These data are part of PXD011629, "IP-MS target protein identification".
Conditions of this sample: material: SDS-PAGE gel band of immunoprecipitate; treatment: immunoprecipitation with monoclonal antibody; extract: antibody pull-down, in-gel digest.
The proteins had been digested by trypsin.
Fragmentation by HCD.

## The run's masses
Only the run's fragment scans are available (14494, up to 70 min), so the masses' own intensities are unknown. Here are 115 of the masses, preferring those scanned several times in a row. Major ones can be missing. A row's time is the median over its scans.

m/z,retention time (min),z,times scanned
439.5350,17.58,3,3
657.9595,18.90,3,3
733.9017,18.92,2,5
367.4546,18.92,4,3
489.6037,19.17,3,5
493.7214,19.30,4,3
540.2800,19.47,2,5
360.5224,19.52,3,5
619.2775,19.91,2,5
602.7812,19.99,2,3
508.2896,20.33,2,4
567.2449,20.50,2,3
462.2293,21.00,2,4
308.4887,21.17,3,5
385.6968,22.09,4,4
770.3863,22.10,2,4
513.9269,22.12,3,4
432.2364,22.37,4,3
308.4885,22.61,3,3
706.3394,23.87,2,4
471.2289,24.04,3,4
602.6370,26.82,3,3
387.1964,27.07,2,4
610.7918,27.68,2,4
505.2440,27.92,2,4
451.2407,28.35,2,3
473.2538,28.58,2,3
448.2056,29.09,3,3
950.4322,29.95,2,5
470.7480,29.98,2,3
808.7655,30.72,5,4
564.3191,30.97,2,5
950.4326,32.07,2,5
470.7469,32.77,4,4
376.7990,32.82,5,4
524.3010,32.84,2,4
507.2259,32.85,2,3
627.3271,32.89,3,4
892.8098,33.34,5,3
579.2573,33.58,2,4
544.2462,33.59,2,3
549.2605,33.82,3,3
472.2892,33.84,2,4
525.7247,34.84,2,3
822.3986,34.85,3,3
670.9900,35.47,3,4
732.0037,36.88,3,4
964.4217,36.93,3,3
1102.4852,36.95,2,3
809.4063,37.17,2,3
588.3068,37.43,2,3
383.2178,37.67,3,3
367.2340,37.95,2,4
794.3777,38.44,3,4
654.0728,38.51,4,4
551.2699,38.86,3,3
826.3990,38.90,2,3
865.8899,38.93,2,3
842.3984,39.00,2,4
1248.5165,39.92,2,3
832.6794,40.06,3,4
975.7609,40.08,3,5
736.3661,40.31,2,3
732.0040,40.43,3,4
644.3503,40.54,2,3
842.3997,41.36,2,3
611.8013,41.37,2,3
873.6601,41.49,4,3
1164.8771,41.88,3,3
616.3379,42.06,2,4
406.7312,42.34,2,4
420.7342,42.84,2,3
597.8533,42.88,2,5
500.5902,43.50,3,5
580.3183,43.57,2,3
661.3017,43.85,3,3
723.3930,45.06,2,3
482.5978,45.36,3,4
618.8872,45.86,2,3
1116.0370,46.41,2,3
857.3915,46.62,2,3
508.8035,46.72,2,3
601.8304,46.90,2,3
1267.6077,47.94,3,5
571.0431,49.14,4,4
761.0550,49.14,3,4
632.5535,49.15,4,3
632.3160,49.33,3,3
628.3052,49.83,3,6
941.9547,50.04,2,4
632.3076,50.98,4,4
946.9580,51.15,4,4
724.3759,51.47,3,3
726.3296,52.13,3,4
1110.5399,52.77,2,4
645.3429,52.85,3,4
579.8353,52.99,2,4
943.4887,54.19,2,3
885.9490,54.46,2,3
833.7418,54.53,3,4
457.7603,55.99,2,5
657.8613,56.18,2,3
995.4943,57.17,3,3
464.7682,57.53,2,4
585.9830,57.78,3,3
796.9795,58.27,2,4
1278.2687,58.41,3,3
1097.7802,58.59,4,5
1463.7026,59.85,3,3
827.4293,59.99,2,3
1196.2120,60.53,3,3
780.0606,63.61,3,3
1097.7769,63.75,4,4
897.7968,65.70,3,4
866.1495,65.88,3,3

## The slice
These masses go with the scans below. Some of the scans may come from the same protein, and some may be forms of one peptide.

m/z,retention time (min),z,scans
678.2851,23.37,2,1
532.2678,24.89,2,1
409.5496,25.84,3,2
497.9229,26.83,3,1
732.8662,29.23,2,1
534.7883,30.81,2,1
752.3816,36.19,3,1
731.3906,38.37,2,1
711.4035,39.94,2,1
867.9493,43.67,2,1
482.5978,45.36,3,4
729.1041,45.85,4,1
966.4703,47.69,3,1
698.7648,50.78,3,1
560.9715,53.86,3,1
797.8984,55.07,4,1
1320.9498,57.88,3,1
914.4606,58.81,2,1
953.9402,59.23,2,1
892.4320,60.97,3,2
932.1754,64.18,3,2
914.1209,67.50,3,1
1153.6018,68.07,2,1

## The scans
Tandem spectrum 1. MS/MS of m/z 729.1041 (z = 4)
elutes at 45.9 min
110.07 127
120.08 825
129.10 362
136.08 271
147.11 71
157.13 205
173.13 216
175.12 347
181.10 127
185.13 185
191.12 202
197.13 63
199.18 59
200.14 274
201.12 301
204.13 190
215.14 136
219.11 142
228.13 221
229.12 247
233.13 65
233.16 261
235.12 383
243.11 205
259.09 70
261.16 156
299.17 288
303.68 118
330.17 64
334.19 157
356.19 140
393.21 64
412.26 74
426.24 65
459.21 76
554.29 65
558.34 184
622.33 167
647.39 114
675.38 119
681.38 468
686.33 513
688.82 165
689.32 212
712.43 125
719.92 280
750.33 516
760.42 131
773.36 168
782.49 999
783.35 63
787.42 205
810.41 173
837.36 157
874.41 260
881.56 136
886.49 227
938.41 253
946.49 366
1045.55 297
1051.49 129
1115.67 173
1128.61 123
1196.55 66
Explained peaks:
y1	175.12
y6	750.33
y7	837.36
y8	938.41
y9	1051.49
b2	219.11
b7	783.35
b12	1196.55
y6-64	686.33
y7-64	773.36
y8-64	874.41
b14-18(2+)	688.82
b14-17(2+)	689.32
a2	191.12
internal LNQ	356.19
internal PTLN	426.24
internal PTLNQ	554.29
imm(H)	110.07
imm(F)	120.08
Assignment: FAGQNQHPSGATPTLNQLLTSPSPM[Oxidation]M[Oxidation]R, fairly high
Another precursor seems to contribute: ALNIVDQEGSLLGK, charge 2, m/z 728.90; its peaks: y1 147.11, b2 185.13, y2 204.13, b3 299.17, b4 412.26, y9 946.49, y10 1045.55

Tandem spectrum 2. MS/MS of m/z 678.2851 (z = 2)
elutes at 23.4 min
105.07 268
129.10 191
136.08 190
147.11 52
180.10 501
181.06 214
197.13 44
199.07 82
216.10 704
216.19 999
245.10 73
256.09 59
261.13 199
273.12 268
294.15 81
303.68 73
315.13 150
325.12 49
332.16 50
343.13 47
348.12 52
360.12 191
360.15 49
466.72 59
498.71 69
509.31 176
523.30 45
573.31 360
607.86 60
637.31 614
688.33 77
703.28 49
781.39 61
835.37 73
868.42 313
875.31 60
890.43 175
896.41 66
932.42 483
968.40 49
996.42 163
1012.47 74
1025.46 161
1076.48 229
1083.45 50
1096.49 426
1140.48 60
Explained peaks:
y1	147.11
y5	637.31
y8	996.42
y8(2+)	498.71
y9	1083.45
y10	1140.48
b2	216.10
b3	273.12
b4	360.15
y1-18	129.10
y2-17	261.13
y7-64	835.37
y8-64	932.42
y8-64(2+)	466.72
y10-64	1076.48
b2-17	199.07
b3-17	256.09
b4-17	343.13
internal PM[Oxidation]D	360.12
Assignment: SQGSPM[Oxidation]DPM[Dioxidation]VMK, fairly high

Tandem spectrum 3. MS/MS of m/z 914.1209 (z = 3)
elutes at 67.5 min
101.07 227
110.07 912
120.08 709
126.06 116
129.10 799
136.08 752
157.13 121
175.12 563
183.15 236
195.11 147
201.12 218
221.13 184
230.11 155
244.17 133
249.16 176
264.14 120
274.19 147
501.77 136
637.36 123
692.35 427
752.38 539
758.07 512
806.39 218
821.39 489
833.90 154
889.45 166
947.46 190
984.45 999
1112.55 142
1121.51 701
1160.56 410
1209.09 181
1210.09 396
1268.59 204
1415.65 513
Explained peaks:
y1	175.12
y5	692.35
y6	821.39
y7	984.45
y8	1121.51
y9	1268.59
y10	1415.65
y14(2+)	947.46
y18(2+)	1160.56
y19(2+)	1209.09
y19(3+)	806.39
internal PP	195.11
imm(Q)	101.07
imm(H)	110.07
imm(F)	120.08
imm(Y)	136.08
Assignment: [Gln->pyro-Glu]-QVLPPSELLDHLFFHYEFQNQR, fairly high

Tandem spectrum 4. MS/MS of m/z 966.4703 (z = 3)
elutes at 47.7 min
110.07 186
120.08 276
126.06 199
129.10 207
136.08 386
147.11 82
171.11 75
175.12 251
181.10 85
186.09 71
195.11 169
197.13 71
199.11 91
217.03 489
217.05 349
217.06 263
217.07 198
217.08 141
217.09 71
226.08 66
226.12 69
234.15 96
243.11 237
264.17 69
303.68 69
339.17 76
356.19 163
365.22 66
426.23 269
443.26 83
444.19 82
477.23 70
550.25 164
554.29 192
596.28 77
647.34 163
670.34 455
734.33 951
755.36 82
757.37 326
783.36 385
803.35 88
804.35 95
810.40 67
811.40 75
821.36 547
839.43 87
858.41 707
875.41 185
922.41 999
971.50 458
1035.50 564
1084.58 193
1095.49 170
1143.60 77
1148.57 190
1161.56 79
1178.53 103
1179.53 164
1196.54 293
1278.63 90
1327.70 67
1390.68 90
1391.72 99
Explained peaks:
y1	175.12
y4	550.25
y6	734.33
y7	821.36
y8	922.41
y9	1035.50
y10	1148.57
y12	1390.68
b7	783.36
b11	1095.49
b12	1196.54
b16(2+)	811.40
b17(2+)	875.41
y6-64	670.34
y7-64	757.37
y7-18	803.35
y7-17	804.35
y8-64	858.41
y9-64	971.50
y10-64	1084.58
b12-18	1178.53
b12-17	1179.53
a7	755.36
internal TP-28	171.11
internal TP-18	181.10
internal GQ	186.09
internal TP	199.11
internal QN	243.11
internal LNQ	356.19
internal PTLN	426.23
internal PTLNQ	554.29
imm(H)	110.07
imm(F)	120.08
Assignment: FAGQNQHPSGATPTLNQLLTSPSPMM[Oxidation]R, low; FAGQNQHPSGATPTLNQLLTSPSPM[Oxidation]MR, low
The doubt is over which residue is modified.

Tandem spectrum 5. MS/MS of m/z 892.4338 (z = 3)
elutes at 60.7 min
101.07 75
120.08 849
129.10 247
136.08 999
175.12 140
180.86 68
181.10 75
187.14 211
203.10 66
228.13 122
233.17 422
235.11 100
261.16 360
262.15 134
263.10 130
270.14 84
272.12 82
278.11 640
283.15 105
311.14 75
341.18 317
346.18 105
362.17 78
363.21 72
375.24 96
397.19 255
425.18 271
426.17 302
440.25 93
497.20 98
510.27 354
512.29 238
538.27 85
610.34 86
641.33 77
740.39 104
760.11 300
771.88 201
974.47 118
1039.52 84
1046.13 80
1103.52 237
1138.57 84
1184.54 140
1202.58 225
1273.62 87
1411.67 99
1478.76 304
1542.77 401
Explained peaks:
y1	175.12
y2	262.15
y3	375.24
y4	512.29
y5	641.33
y8	974.47
y9	1103.52
y10	1202.58
y11	1273.62
y14	1542.77
y14(2+)	771.88
b3	278.11
b4	425.18
b5	538.27
y9-64	1039.52
y14-64	1478.76
a4	397.19
a5	510.27
internal FL-28	233.17
internal YA	235.11
internal FL	261.16
internal DF	263.10
internal APT	270.14
internal YF-28	283.15
internal YF	311.14
internal APTA	341.18
internal VDF	362.17
internal DFY	426.17
internal PTAAV	440.25
internal DFYA	497.20
imm(F)	120.08
imm(Y)	136.08
Assignment: GGYFLVDFYAPTAAVESM[Oxidation]VEHLSR, high

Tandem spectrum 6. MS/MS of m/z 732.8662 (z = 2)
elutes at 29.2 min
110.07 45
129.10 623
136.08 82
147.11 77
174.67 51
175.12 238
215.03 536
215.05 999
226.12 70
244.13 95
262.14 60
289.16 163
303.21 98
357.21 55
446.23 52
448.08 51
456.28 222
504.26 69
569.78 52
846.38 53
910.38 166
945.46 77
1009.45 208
Explained peaks:
y1	147.11
y2	262.14
y8	910.38
y9	1009.45
b3	357.21
b4	456.28
y1-18	129.10
y2-18	244.13
y8-64	846.38
y9-64	945.46
Assignment: LDKVVDSM[Oxidation]DALDK, fairly high

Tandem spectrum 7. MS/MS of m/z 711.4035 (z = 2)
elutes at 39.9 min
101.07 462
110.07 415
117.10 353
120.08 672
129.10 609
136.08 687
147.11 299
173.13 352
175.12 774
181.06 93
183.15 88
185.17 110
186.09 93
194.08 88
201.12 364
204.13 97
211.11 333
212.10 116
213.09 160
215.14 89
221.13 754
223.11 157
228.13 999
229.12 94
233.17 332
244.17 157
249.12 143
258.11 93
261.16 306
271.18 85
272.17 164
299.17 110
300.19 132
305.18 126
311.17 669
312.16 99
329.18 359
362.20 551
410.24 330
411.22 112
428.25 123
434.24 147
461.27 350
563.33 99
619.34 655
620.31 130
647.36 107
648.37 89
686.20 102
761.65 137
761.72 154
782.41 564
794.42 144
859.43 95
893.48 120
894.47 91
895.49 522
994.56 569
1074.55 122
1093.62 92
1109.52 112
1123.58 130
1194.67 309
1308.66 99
Explained peaks:
y1	147.11
y2	204.13
y3	305.18
y4	362.20
y5	461.27
y7	619.34
y8	782.41
y9	895.49
y10	994.56
y11	1093.62
y12	1194.67
b2	228.13
b3	329.18
b4	428.25
y1-18	129.10
b2-17	211.11
b3-18	311.17
b3-17	312.16
b4-18	410.24
b4-17	411.22
internal TV-28	173.13
internal TV	201.12
internal TVV	300.19
imm(Q)	101.07
imm(Y)	136.08
Assignment: VQTVVLYGTVGTGK, high

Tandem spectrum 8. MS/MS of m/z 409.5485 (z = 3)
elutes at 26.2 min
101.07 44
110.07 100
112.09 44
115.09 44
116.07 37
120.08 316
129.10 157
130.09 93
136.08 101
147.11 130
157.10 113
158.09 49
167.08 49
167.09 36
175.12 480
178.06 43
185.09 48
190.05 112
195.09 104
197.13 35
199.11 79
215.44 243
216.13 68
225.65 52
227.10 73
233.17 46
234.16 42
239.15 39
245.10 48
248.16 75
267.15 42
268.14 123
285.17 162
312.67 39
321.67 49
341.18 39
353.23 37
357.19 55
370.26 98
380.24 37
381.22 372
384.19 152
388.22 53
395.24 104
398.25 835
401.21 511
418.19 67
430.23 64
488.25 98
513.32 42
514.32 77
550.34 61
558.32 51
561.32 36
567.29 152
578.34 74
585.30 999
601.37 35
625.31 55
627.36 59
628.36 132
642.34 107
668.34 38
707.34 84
Explained peaks:
y1	175.12
y3	401.21
y4	488.25
y5	585.30
b2	285.17
b3	398.25
b4(2+)	248.16
b5	642.34
b5(2+)	321.67
y1-17	158.09
y3-17	384.19
y5-18	567.29
y6-64	668.34
b2-17	268.14
b3-18	380.24
b3-17	381.22
b4-18(2+)	239.15
b5-64	578.34
b5-17	625.31
b5-18(2+)	312.67
a1	101.07
a3	370.26
precursor-64(3+)	388.22
internal PS-28	157.10
internal PS-18	167.08
internal PS	185.09
internal PE-28	199.11
internal PE	227.10
internal PM[Oxidation]	245.10
imm(R-17)	112.09
Assignment: QRLPM[Oxidation]PSPER, high

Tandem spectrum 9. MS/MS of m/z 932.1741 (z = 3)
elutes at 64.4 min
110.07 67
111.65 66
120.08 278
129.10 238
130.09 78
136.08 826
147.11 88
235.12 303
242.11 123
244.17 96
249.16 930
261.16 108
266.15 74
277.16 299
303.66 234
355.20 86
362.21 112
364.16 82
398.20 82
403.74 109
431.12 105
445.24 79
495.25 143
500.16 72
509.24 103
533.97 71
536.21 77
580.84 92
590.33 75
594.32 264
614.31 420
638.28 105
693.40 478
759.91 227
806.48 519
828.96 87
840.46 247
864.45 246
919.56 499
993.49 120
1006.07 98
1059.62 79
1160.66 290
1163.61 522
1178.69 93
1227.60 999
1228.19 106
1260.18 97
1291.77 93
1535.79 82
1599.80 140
Explained peaks:
y1	147.11
y2	261.16
y3	362.21
y4	509.24
y5	638.28
y7	864.45
y8	993.49
y10	1227.60
y10(2+)	614.31
y14	1599.80
b2	277.16
y1-18	129.10
y1-17	130.09
y4-64	445.24
y10-64	1163.61
b11-17	1178.69
a2	249.16
internal PH	235.12
internal PPA	266.15
internal PHE	364.16
internal PATQ	398.20
internal PPATQ	495.25
internal PHEIL	590.33
internal PPATQV	594.32
imm(H)	110.07
imm(Y)	136.08
Assignment: YLPPATQVVLISATLPHEILEM[Oxidation]TNK, fairly high

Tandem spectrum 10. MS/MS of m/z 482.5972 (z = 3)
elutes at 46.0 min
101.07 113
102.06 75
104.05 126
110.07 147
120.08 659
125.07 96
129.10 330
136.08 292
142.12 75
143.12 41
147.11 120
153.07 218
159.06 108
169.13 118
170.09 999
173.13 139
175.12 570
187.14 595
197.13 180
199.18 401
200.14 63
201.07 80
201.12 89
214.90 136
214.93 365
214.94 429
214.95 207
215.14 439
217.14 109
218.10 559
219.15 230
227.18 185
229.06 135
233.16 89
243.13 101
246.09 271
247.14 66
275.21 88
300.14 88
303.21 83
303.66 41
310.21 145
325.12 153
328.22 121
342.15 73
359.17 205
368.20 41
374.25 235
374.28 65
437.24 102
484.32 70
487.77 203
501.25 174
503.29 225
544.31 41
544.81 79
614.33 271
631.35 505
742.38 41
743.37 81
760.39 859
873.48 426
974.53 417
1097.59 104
Explained peaks:
y1	175.12
y2	303.21
y3	374.25
y4	503.29
y5	631.35
y6	760.39
y7	873.48
y7(2+)	437.24
y8	974.53
y8(2+)	487.77
y9(2+)	544.31
b2	246.09
b3	359.17
y5-17	614.33
y6-18	742.38
y6-17	743.37
b2-17	229.06
b3-17	342.15
a2	218.10
internal LLT-18	310.21
internal LLT	328.22
imm(Q)	101.07
imm(E)	102.06
imm(M)	104.05
Assignment: NMLLTLEQEAKR, high

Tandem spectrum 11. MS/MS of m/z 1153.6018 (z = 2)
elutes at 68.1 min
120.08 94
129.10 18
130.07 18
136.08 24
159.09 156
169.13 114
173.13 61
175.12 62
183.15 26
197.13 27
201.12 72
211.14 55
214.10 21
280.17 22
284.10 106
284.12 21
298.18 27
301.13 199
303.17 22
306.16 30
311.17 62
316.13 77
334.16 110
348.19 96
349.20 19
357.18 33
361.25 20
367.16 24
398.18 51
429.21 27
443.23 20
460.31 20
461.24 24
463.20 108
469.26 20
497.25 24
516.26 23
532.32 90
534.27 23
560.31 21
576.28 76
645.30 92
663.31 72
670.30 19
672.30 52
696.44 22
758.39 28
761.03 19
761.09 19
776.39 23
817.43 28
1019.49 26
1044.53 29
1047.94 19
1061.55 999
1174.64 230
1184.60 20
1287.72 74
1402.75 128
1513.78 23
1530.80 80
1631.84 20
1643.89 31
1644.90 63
Explained peaks:
y1	175.12
y4	532.32
y7	817.43
y9	1061.55
y10	1174.64
y11	1287.72
y12	1402.75
y13	1530.80
y14	1643.89
b2	201.12
b3	348.19
b4	534.27
b5	663.31
b6	776.39
b8	1019.49
y9-17	1044.53
y13-17	1513.78
b4-18	516.26
b5-18	645.30
b6-18	758.39
a2	173.13
internal IP-28	183.15
internal IP	211.14
internal FW-28	306.16
internal WE	316.13
internal FW	334.16
internal LQD	357.18
internal WEL	429.21
internal FWE	463.20
internal IFWE	576.28
imm(F)	120.08
imm(W)	159.09
Assignment: SIFWELQDIIPFGNNPIFR, fairly high; SIFWELQDIIPFGNNPLFR, very low
Mass alone cannot separate the I and L versions.

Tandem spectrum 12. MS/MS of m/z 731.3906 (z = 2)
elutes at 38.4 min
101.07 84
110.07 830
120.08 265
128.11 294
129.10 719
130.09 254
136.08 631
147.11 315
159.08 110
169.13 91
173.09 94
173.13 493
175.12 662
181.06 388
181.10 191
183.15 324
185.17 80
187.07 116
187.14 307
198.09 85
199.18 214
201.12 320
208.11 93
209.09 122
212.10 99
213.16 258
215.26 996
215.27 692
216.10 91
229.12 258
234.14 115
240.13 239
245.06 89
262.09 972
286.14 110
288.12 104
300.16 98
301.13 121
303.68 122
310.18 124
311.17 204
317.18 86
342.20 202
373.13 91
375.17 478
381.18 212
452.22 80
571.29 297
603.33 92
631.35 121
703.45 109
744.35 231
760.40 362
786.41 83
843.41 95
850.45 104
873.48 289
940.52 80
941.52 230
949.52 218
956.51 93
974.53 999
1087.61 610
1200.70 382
Compared with scan 10, this peptide measures about 16.00 Da heavier. Shared peaks include scan 10's y1, y5, y6, y7 and y8. Moved by the same mass: scan 10's b2 to 262.09, b3 to 375.17.
Explained peaks:
y1	175.12
y5	631.35
y6	760.40
y7	873.48
y8	974.53
y9	1087.61
y10	1200.70
b2	262.09
b3	375.17
b2-64	198.09
b2-17	245.06
b3-64	311.17
b5-18	571.29
imm(Q)	101.07
Assignment: NM[Oxidation]LLTLEQEAKR, high

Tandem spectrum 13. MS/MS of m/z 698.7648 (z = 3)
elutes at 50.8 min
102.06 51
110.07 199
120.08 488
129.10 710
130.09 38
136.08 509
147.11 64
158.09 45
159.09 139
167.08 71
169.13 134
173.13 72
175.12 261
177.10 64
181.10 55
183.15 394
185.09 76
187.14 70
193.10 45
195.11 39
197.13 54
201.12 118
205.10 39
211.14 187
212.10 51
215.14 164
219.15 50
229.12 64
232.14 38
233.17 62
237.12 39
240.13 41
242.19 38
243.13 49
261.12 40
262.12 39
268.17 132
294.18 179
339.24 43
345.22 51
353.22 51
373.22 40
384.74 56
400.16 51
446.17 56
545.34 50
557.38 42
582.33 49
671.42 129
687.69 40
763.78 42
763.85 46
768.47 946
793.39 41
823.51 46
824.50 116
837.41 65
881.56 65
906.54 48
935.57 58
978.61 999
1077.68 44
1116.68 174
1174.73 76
Explained peaks:
y1	175.12
y3	345.22
y5	557.38
y6	671.42
y7	768.47
y7(2+)	384.74
y8	881.56
y9	978.61
y10	1077.68
y11	1174.73
b2	242.19
b7	823.51
b10	1116.68
y1-17	158.09
b3-18	353.22
internal PPV	294.18
internal KPL	339.24
imm(E)	102.06
Assignment: IKENKPLPPVPIPNLVGIR, high

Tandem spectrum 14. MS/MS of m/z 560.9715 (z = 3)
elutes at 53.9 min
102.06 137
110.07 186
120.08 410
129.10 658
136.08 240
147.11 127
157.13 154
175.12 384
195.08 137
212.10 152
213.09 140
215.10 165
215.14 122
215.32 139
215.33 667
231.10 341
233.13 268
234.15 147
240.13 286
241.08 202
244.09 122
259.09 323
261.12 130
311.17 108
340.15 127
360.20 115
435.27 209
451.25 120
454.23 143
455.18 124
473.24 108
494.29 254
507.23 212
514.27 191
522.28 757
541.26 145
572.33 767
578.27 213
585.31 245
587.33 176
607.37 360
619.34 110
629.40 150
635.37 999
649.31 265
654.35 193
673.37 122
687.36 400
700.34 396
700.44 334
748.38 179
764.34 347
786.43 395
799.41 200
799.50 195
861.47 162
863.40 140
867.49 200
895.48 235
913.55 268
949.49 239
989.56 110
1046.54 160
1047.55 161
Explained peaks:
y1	175.12
y3	435.27
y4	572.33
y5	687.36
y6	786.43
y7	949.49
y8	1046.54
b3	451.25
b4	522.28
b5	635.37
b7	895.48
a4	494.29
a5	607.37
a7	867.49
imm(H)	110.07
imm(F)	120.08
imm(Y)	136.08
y8 iso1	1047.55
Assignment: RFFALPYVDHFLR, high

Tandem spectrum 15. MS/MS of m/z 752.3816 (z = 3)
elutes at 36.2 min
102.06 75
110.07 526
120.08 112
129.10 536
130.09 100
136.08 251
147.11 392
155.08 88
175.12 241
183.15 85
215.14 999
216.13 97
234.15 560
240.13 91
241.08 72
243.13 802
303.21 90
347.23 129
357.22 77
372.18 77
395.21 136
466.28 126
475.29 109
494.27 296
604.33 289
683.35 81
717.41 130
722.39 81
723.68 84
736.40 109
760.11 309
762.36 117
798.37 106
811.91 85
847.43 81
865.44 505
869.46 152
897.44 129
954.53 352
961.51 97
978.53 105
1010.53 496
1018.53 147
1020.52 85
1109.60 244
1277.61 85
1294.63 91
Explained peaks:
y1	147.11
y2	234.15
y3	347.23
y4	475.29
y5	604.33
y6	717.41
y8	961.51
y9	1018.53
b2	243.13
b3	372.18
b7	865.44
b8	978.53
y1-18	129.10
y1-17	130.09
y2-18	216.13
y9-64	954.53
b7-18	847.43
a2	215.14
internal GP	155.08
internal EKV	357.22
internal KVEH	494.27
imm(E)	102.06
imm(H)	110.07
Assignment: LEEKVEHLEEGPM[Oxidation]IEQLSK at M+1, high

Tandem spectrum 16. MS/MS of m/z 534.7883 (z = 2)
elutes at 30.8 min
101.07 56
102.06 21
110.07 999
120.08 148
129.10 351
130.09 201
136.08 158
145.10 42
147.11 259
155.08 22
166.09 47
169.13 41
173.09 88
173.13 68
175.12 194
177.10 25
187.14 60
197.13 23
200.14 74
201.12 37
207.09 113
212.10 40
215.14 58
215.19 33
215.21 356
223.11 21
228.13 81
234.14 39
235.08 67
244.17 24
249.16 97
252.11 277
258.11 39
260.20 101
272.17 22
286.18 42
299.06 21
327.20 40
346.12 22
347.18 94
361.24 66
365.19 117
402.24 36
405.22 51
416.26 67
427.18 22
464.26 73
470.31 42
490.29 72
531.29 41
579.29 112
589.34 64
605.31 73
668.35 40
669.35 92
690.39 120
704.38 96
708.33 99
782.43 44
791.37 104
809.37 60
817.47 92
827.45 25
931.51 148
Explained peaks:
y1	147.11
y2	260.20
y3	361.24
y4	490.29
y5	605.31
y6	704.38
y7	817.47
y8	931.51
b2	252.11
b3	365.19
b4	464.26
b5	579.29
b6	708.33
b7	809.37
y1-18	129.10
y1-17	130.09
b2-17	235.08
b3-18	347.18
b7-18	791.37
internal TL-28	187.14
internal TL-18	197.13
internal NI-28	200.14
internal TL	215.14
internal NI	228.13
internal NIV	327.20
internal DET	346.12
imm(E)	102.06
imm(H)	110.07
Assignment: HNIVDETLK, high

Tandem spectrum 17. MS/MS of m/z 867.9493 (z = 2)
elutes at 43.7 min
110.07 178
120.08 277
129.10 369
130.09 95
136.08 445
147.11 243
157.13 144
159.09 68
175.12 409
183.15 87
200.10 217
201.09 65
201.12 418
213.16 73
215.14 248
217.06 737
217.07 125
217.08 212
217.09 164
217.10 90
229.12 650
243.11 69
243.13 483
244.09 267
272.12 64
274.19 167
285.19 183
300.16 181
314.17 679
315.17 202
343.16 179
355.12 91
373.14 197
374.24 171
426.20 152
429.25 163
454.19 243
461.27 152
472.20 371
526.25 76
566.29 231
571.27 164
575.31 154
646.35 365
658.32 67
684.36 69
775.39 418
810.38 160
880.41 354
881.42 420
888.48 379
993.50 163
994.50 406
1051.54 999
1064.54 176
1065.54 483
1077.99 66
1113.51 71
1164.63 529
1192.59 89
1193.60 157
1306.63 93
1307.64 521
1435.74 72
Explained peaks:
y1	147.11
y4	374.24
y5	461.27
y6	575.31
y7	646.35
y8	775.39
y9	888.48
y10	1051.54
y11	1164.63
y14	1435.74
b2	229.12
b3	300.16
b5	472.20
b6	571.27
b7	684.36
y1-18	129.10
y1-17	130.09
b5-18	454.19
a2	201.12
internal AGD	244.09
internal GDV	272.12
internal IEA	314.17
internal SGAV	315.17
internal AGDV	343.16
internal EAGD	373.14
imm(Y)	136.08
Assignment: VEAGDVIYIEANSGAVK, high

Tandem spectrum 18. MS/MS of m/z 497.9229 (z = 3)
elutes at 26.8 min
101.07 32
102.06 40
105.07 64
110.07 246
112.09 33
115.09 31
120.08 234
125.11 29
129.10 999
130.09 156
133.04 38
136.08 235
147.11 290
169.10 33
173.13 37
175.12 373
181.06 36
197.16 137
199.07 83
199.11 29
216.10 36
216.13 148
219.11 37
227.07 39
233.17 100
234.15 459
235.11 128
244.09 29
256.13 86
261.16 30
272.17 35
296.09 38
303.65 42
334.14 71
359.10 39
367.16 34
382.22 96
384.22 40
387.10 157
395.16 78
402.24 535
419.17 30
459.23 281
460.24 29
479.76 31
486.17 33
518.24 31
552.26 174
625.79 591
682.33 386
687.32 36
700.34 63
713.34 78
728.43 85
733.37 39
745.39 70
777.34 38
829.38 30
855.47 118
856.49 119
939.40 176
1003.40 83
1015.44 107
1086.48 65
Explained peaks:
y1	175.12
y7(2+)	459.23
y9(2+)	552.26
y10(2+)	625.79
y11(2+)	682.33
y5-17	700.34
y6-17	829.38
y8-17	1015.44
y9-17	1086.48
internal FAD	334.14
imm(Q)	101.07
imm(E)	102.06
imm(R-17)	112.09
imm(F)	120.08
Assignment: KLFADAEEEQRR, fairly high

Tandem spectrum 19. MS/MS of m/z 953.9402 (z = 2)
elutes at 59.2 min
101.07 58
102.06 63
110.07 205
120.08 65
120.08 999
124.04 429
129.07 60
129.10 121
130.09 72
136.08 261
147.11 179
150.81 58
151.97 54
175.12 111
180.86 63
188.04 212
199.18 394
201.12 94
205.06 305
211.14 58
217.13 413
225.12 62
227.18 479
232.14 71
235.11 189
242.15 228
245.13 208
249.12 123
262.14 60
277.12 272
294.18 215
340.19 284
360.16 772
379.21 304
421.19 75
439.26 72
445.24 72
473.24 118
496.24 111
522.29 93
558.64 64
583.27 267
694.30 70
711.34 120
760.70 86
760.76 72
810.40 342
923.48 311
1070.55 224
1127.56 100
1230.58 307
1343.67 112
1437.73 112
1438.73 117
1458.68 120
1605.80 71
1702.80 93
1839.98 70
Explained peaks:
y1	147.11
y2	294.18
y4	496.24
y5	583.27
y6	711.34
y7	810.40
y8	923.48
y9	1070.55
y10	1230.58
y11	1343.67
y12	1458.68
y14	1702.80
b2	205.06
y1-18	129.10
y1-17	130.09
y6-17	694.30
internal PFD	360.16
internal LC[Carbamidomethyl]F	421.19
internal PFDL	473.24
imm(Q)	101.07
imm(F)	120.08
Assignment: GM[Oxidation]PFDLC[Carbamidomethyl]FLVQSSDFK, high

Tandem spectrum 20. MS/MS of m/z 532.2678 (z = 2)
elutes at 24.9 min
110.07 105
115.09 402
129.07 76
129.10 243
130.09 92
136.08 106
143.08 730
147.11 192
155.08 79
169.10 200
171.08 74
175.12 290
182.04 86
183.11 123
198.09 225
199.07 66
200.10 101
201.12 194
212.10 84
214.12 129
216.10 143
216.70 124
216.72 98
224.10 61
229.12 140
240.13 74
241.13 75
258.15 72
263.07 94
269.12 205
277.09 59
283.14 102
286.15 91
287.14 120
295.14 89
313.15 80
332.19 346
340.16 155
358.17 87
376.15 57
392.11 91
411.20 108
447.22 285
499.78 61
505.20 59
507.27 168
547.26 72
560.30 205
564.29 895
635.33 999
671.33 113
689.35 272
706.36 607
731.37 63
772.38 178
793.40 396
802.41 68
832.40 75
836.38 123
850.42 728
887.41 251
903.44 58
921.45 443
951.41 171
Explained peaks:
y1	175.12
y4	507.27
y5	564.29
y6	635.33
y7	706.36
y8	793.40
y9	850.42
y10	921.45
b2	143.08
b3	214.12
b5	358.17
y2-17	286.15
y5-17	547.26
y9-18	832.40
y10-18	903.44
b5-18	340.16
b6-18	411.20
a2	115.09
internal AG	129.07
internal AGS-18	198.09
internal AAG	200.10
internal AGS	216.10
internal AAGS	287.14
Assignment: AAAGSAAGGFQR, high
Another precursor seems to contribute: LDM[Oxidation]EIDGQK, charge 2, m/z 532.75; its peaks: y1 147.11, b2 229.12, y3 332.19, b3 376.15, y4 447.22, b4 505.20, y5 560.30, y6 689.35, y7 836.38, y8 951.41

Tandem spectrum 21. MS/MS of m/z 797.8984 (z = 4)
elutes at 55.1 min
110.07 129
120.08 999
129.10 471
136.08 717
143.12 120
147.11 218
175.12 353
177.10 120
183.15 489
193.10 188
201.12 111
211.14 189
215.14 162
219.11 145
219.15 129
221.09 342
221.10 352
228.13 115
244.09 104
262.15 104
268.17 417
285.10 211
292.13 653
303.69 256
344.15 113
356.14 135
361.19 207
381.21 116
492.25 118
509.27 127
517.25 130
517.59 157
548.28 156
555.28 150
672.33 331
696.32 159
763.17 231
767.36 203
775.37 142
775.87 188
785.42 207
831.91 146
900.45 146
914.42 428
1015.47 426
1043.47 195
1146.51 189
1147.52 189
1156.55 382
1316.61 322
Explained peaks:
y1	147.11
y3	381.21
y4	509.27
y5	672.33
y6	785.42
y7	900.45
y8	1015.47
y9	1146.51
y11	1316.61
b2	285.10
b3	356.14
b14(2+)	775.37
b14(3+)	517.25
b15(2+)	831.91
y1-18	129.10
b2-64	221.10
internal PLG	268.17
internal DDI	344.15
imm(H)	110.07
imm(F)	120.08
imm(Y)	136.08
b14(3+) iso1	517.59
b14(2+) iso1	775.87
y9 iso1	1147.52
Assignment: M[Oxidation]HAAYIRPGGVHQDLPLGLMDDIYQFSK, fairly high

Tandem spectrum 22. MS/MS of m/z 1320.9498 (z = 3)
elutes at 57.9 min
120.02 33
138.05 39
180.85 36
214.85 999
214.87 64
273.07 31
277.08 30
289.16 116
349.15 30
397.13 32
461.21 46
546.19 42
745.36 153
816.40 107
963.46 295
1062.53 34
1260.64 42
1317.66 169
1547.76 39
Explained peaks: no assignments
Assignment: no peptide assigned

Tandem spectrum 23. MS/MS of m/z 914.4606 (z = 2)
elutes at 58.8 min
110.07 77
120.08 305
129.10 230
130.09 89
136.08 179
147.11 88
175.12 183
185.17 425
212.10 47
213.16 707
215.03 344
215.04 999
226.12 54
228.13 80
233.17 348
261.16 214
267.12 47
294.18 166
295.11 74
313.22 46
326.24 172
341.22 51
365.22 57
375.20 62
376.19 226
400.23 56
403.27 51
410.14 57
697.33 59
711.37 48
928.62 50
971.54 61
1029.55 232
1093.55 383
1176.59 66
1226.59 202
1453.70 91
Explained peaks:
y1	147.11
y2	294.18
y3	365.22
y6	697.33
y9	1093.55
b2	213.16
b3	326.24
y1-18	129.10
y1-17	130.09
y9-64	1029.55
y10-64	1176.59
a2	185.17
internal IFD	376.19
internal FDM[Oxidation]	410.14
imm(F)	120.08
Assignment: IVIFDM[Oxidation]PWLM[Oxidation]NAAFK, high

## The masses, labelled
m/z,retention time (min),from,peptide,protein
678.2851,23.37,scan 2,SQGSPM[Oxidation]DPM[Dioxidation]VMK,ARID1B
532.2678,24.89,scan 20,AAAGSAAGGFQR,ARID1B
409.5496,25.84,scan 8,QRLPM[Oxidation]PSPER,MRPL47
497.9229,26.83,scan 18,KLFADAEEEQRR,NSF
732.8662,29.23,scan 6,LDKVVDSM[Oxidation]DALDK,MRPL47
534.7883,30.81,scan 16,HNIVDETLK,MOSPD2
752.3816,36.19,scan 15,LEEKVEHLEEGPM[Oxidation]IEQLSK at M+1,MRPL42
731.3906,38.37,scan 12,NM[Oxidation]LLTLEQEAKR,MRPL47
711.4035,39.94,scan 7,VQTVVLYGTVGTGK,NLRX1
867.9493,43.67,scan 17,VEAGDVIYIEANSGAVK,RUVBL1
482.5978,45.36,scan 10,NMLLTLEQEAKR,MRPL47
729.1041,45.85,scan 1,FAGQNQHPSGATPTLNQLLTSPSPM[Oxidation]M[Oxidation]R,ARID1B
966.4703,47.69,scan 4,FAGQNQHPSGATPTLNQLLTSPSPMM[Oxidation]R (site uncertain),ARID1B
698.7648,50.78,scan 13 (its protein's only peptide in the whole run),IKENKPLPPVPIPNLVGIR,MAN1A2 (rests on one peptide)
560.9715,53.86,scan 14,RFFALPYVDHFLR,MRPL47
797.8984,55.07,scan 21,M[Oxidation]HAAYIRPGGVHQDLPLGLMDDIYQFSK,NDUFS2
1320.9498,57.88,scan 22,unknown,-
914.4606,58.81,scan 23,IVIFDM[Oxidation]PWLM[Oxidation]NAAFK,MOSPD2
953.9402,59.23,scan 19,GM[Oxidation]PFDLC[Carbamidomethyl]FLVQSSDFK,LGALS9 (or a close relative)
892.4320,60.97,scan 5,GGYFLVDFYAPTAAVESM[Oxidation]VEHLSR,MRPS6
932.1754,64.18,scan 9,YLPPATQVVLISATLPHEILEM[Oxidation]TNK,EIF4A3
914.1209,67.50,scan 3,[Gln->pyro-Glu]-QVLPPSELLDHLFFHYEFQNQR,NLRX1
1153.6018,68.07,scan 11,SIFWELQDIIPFGNNPIFR,DHCR24

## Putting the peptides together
- Scans 1, 2, 4 and 20: 3 peptides of AT-rich interactive domain-containing protein 1B (ARID1B, Q8NFD5, Homo sapiens). These scans cover residues 476-514 and 596-607 of its 2319 residues.
- Scans 3 and 7: 2 peptides of NLR family member X1 (NLRX1, Q86UT6, Homo sapiens). These scans cover residues 159-172 and 668-689 of its 975 residues.
- Scans 6, 8, 10, 12 and 14: 4 peptides of Large ribosomal subunit protein uL29m (MRPL47, Q9HD33, Homo sapiens). These scans cover residues 110-144 and 198-210 of its 250 residues.
- Scans 16 and 23: 2 peptides of Motile sperm domain-containing protein 2 (MOSPD2, Q8NHP6, Homo sapiens). These scans cover residues 55-63 and 182-196 of its 518 residues.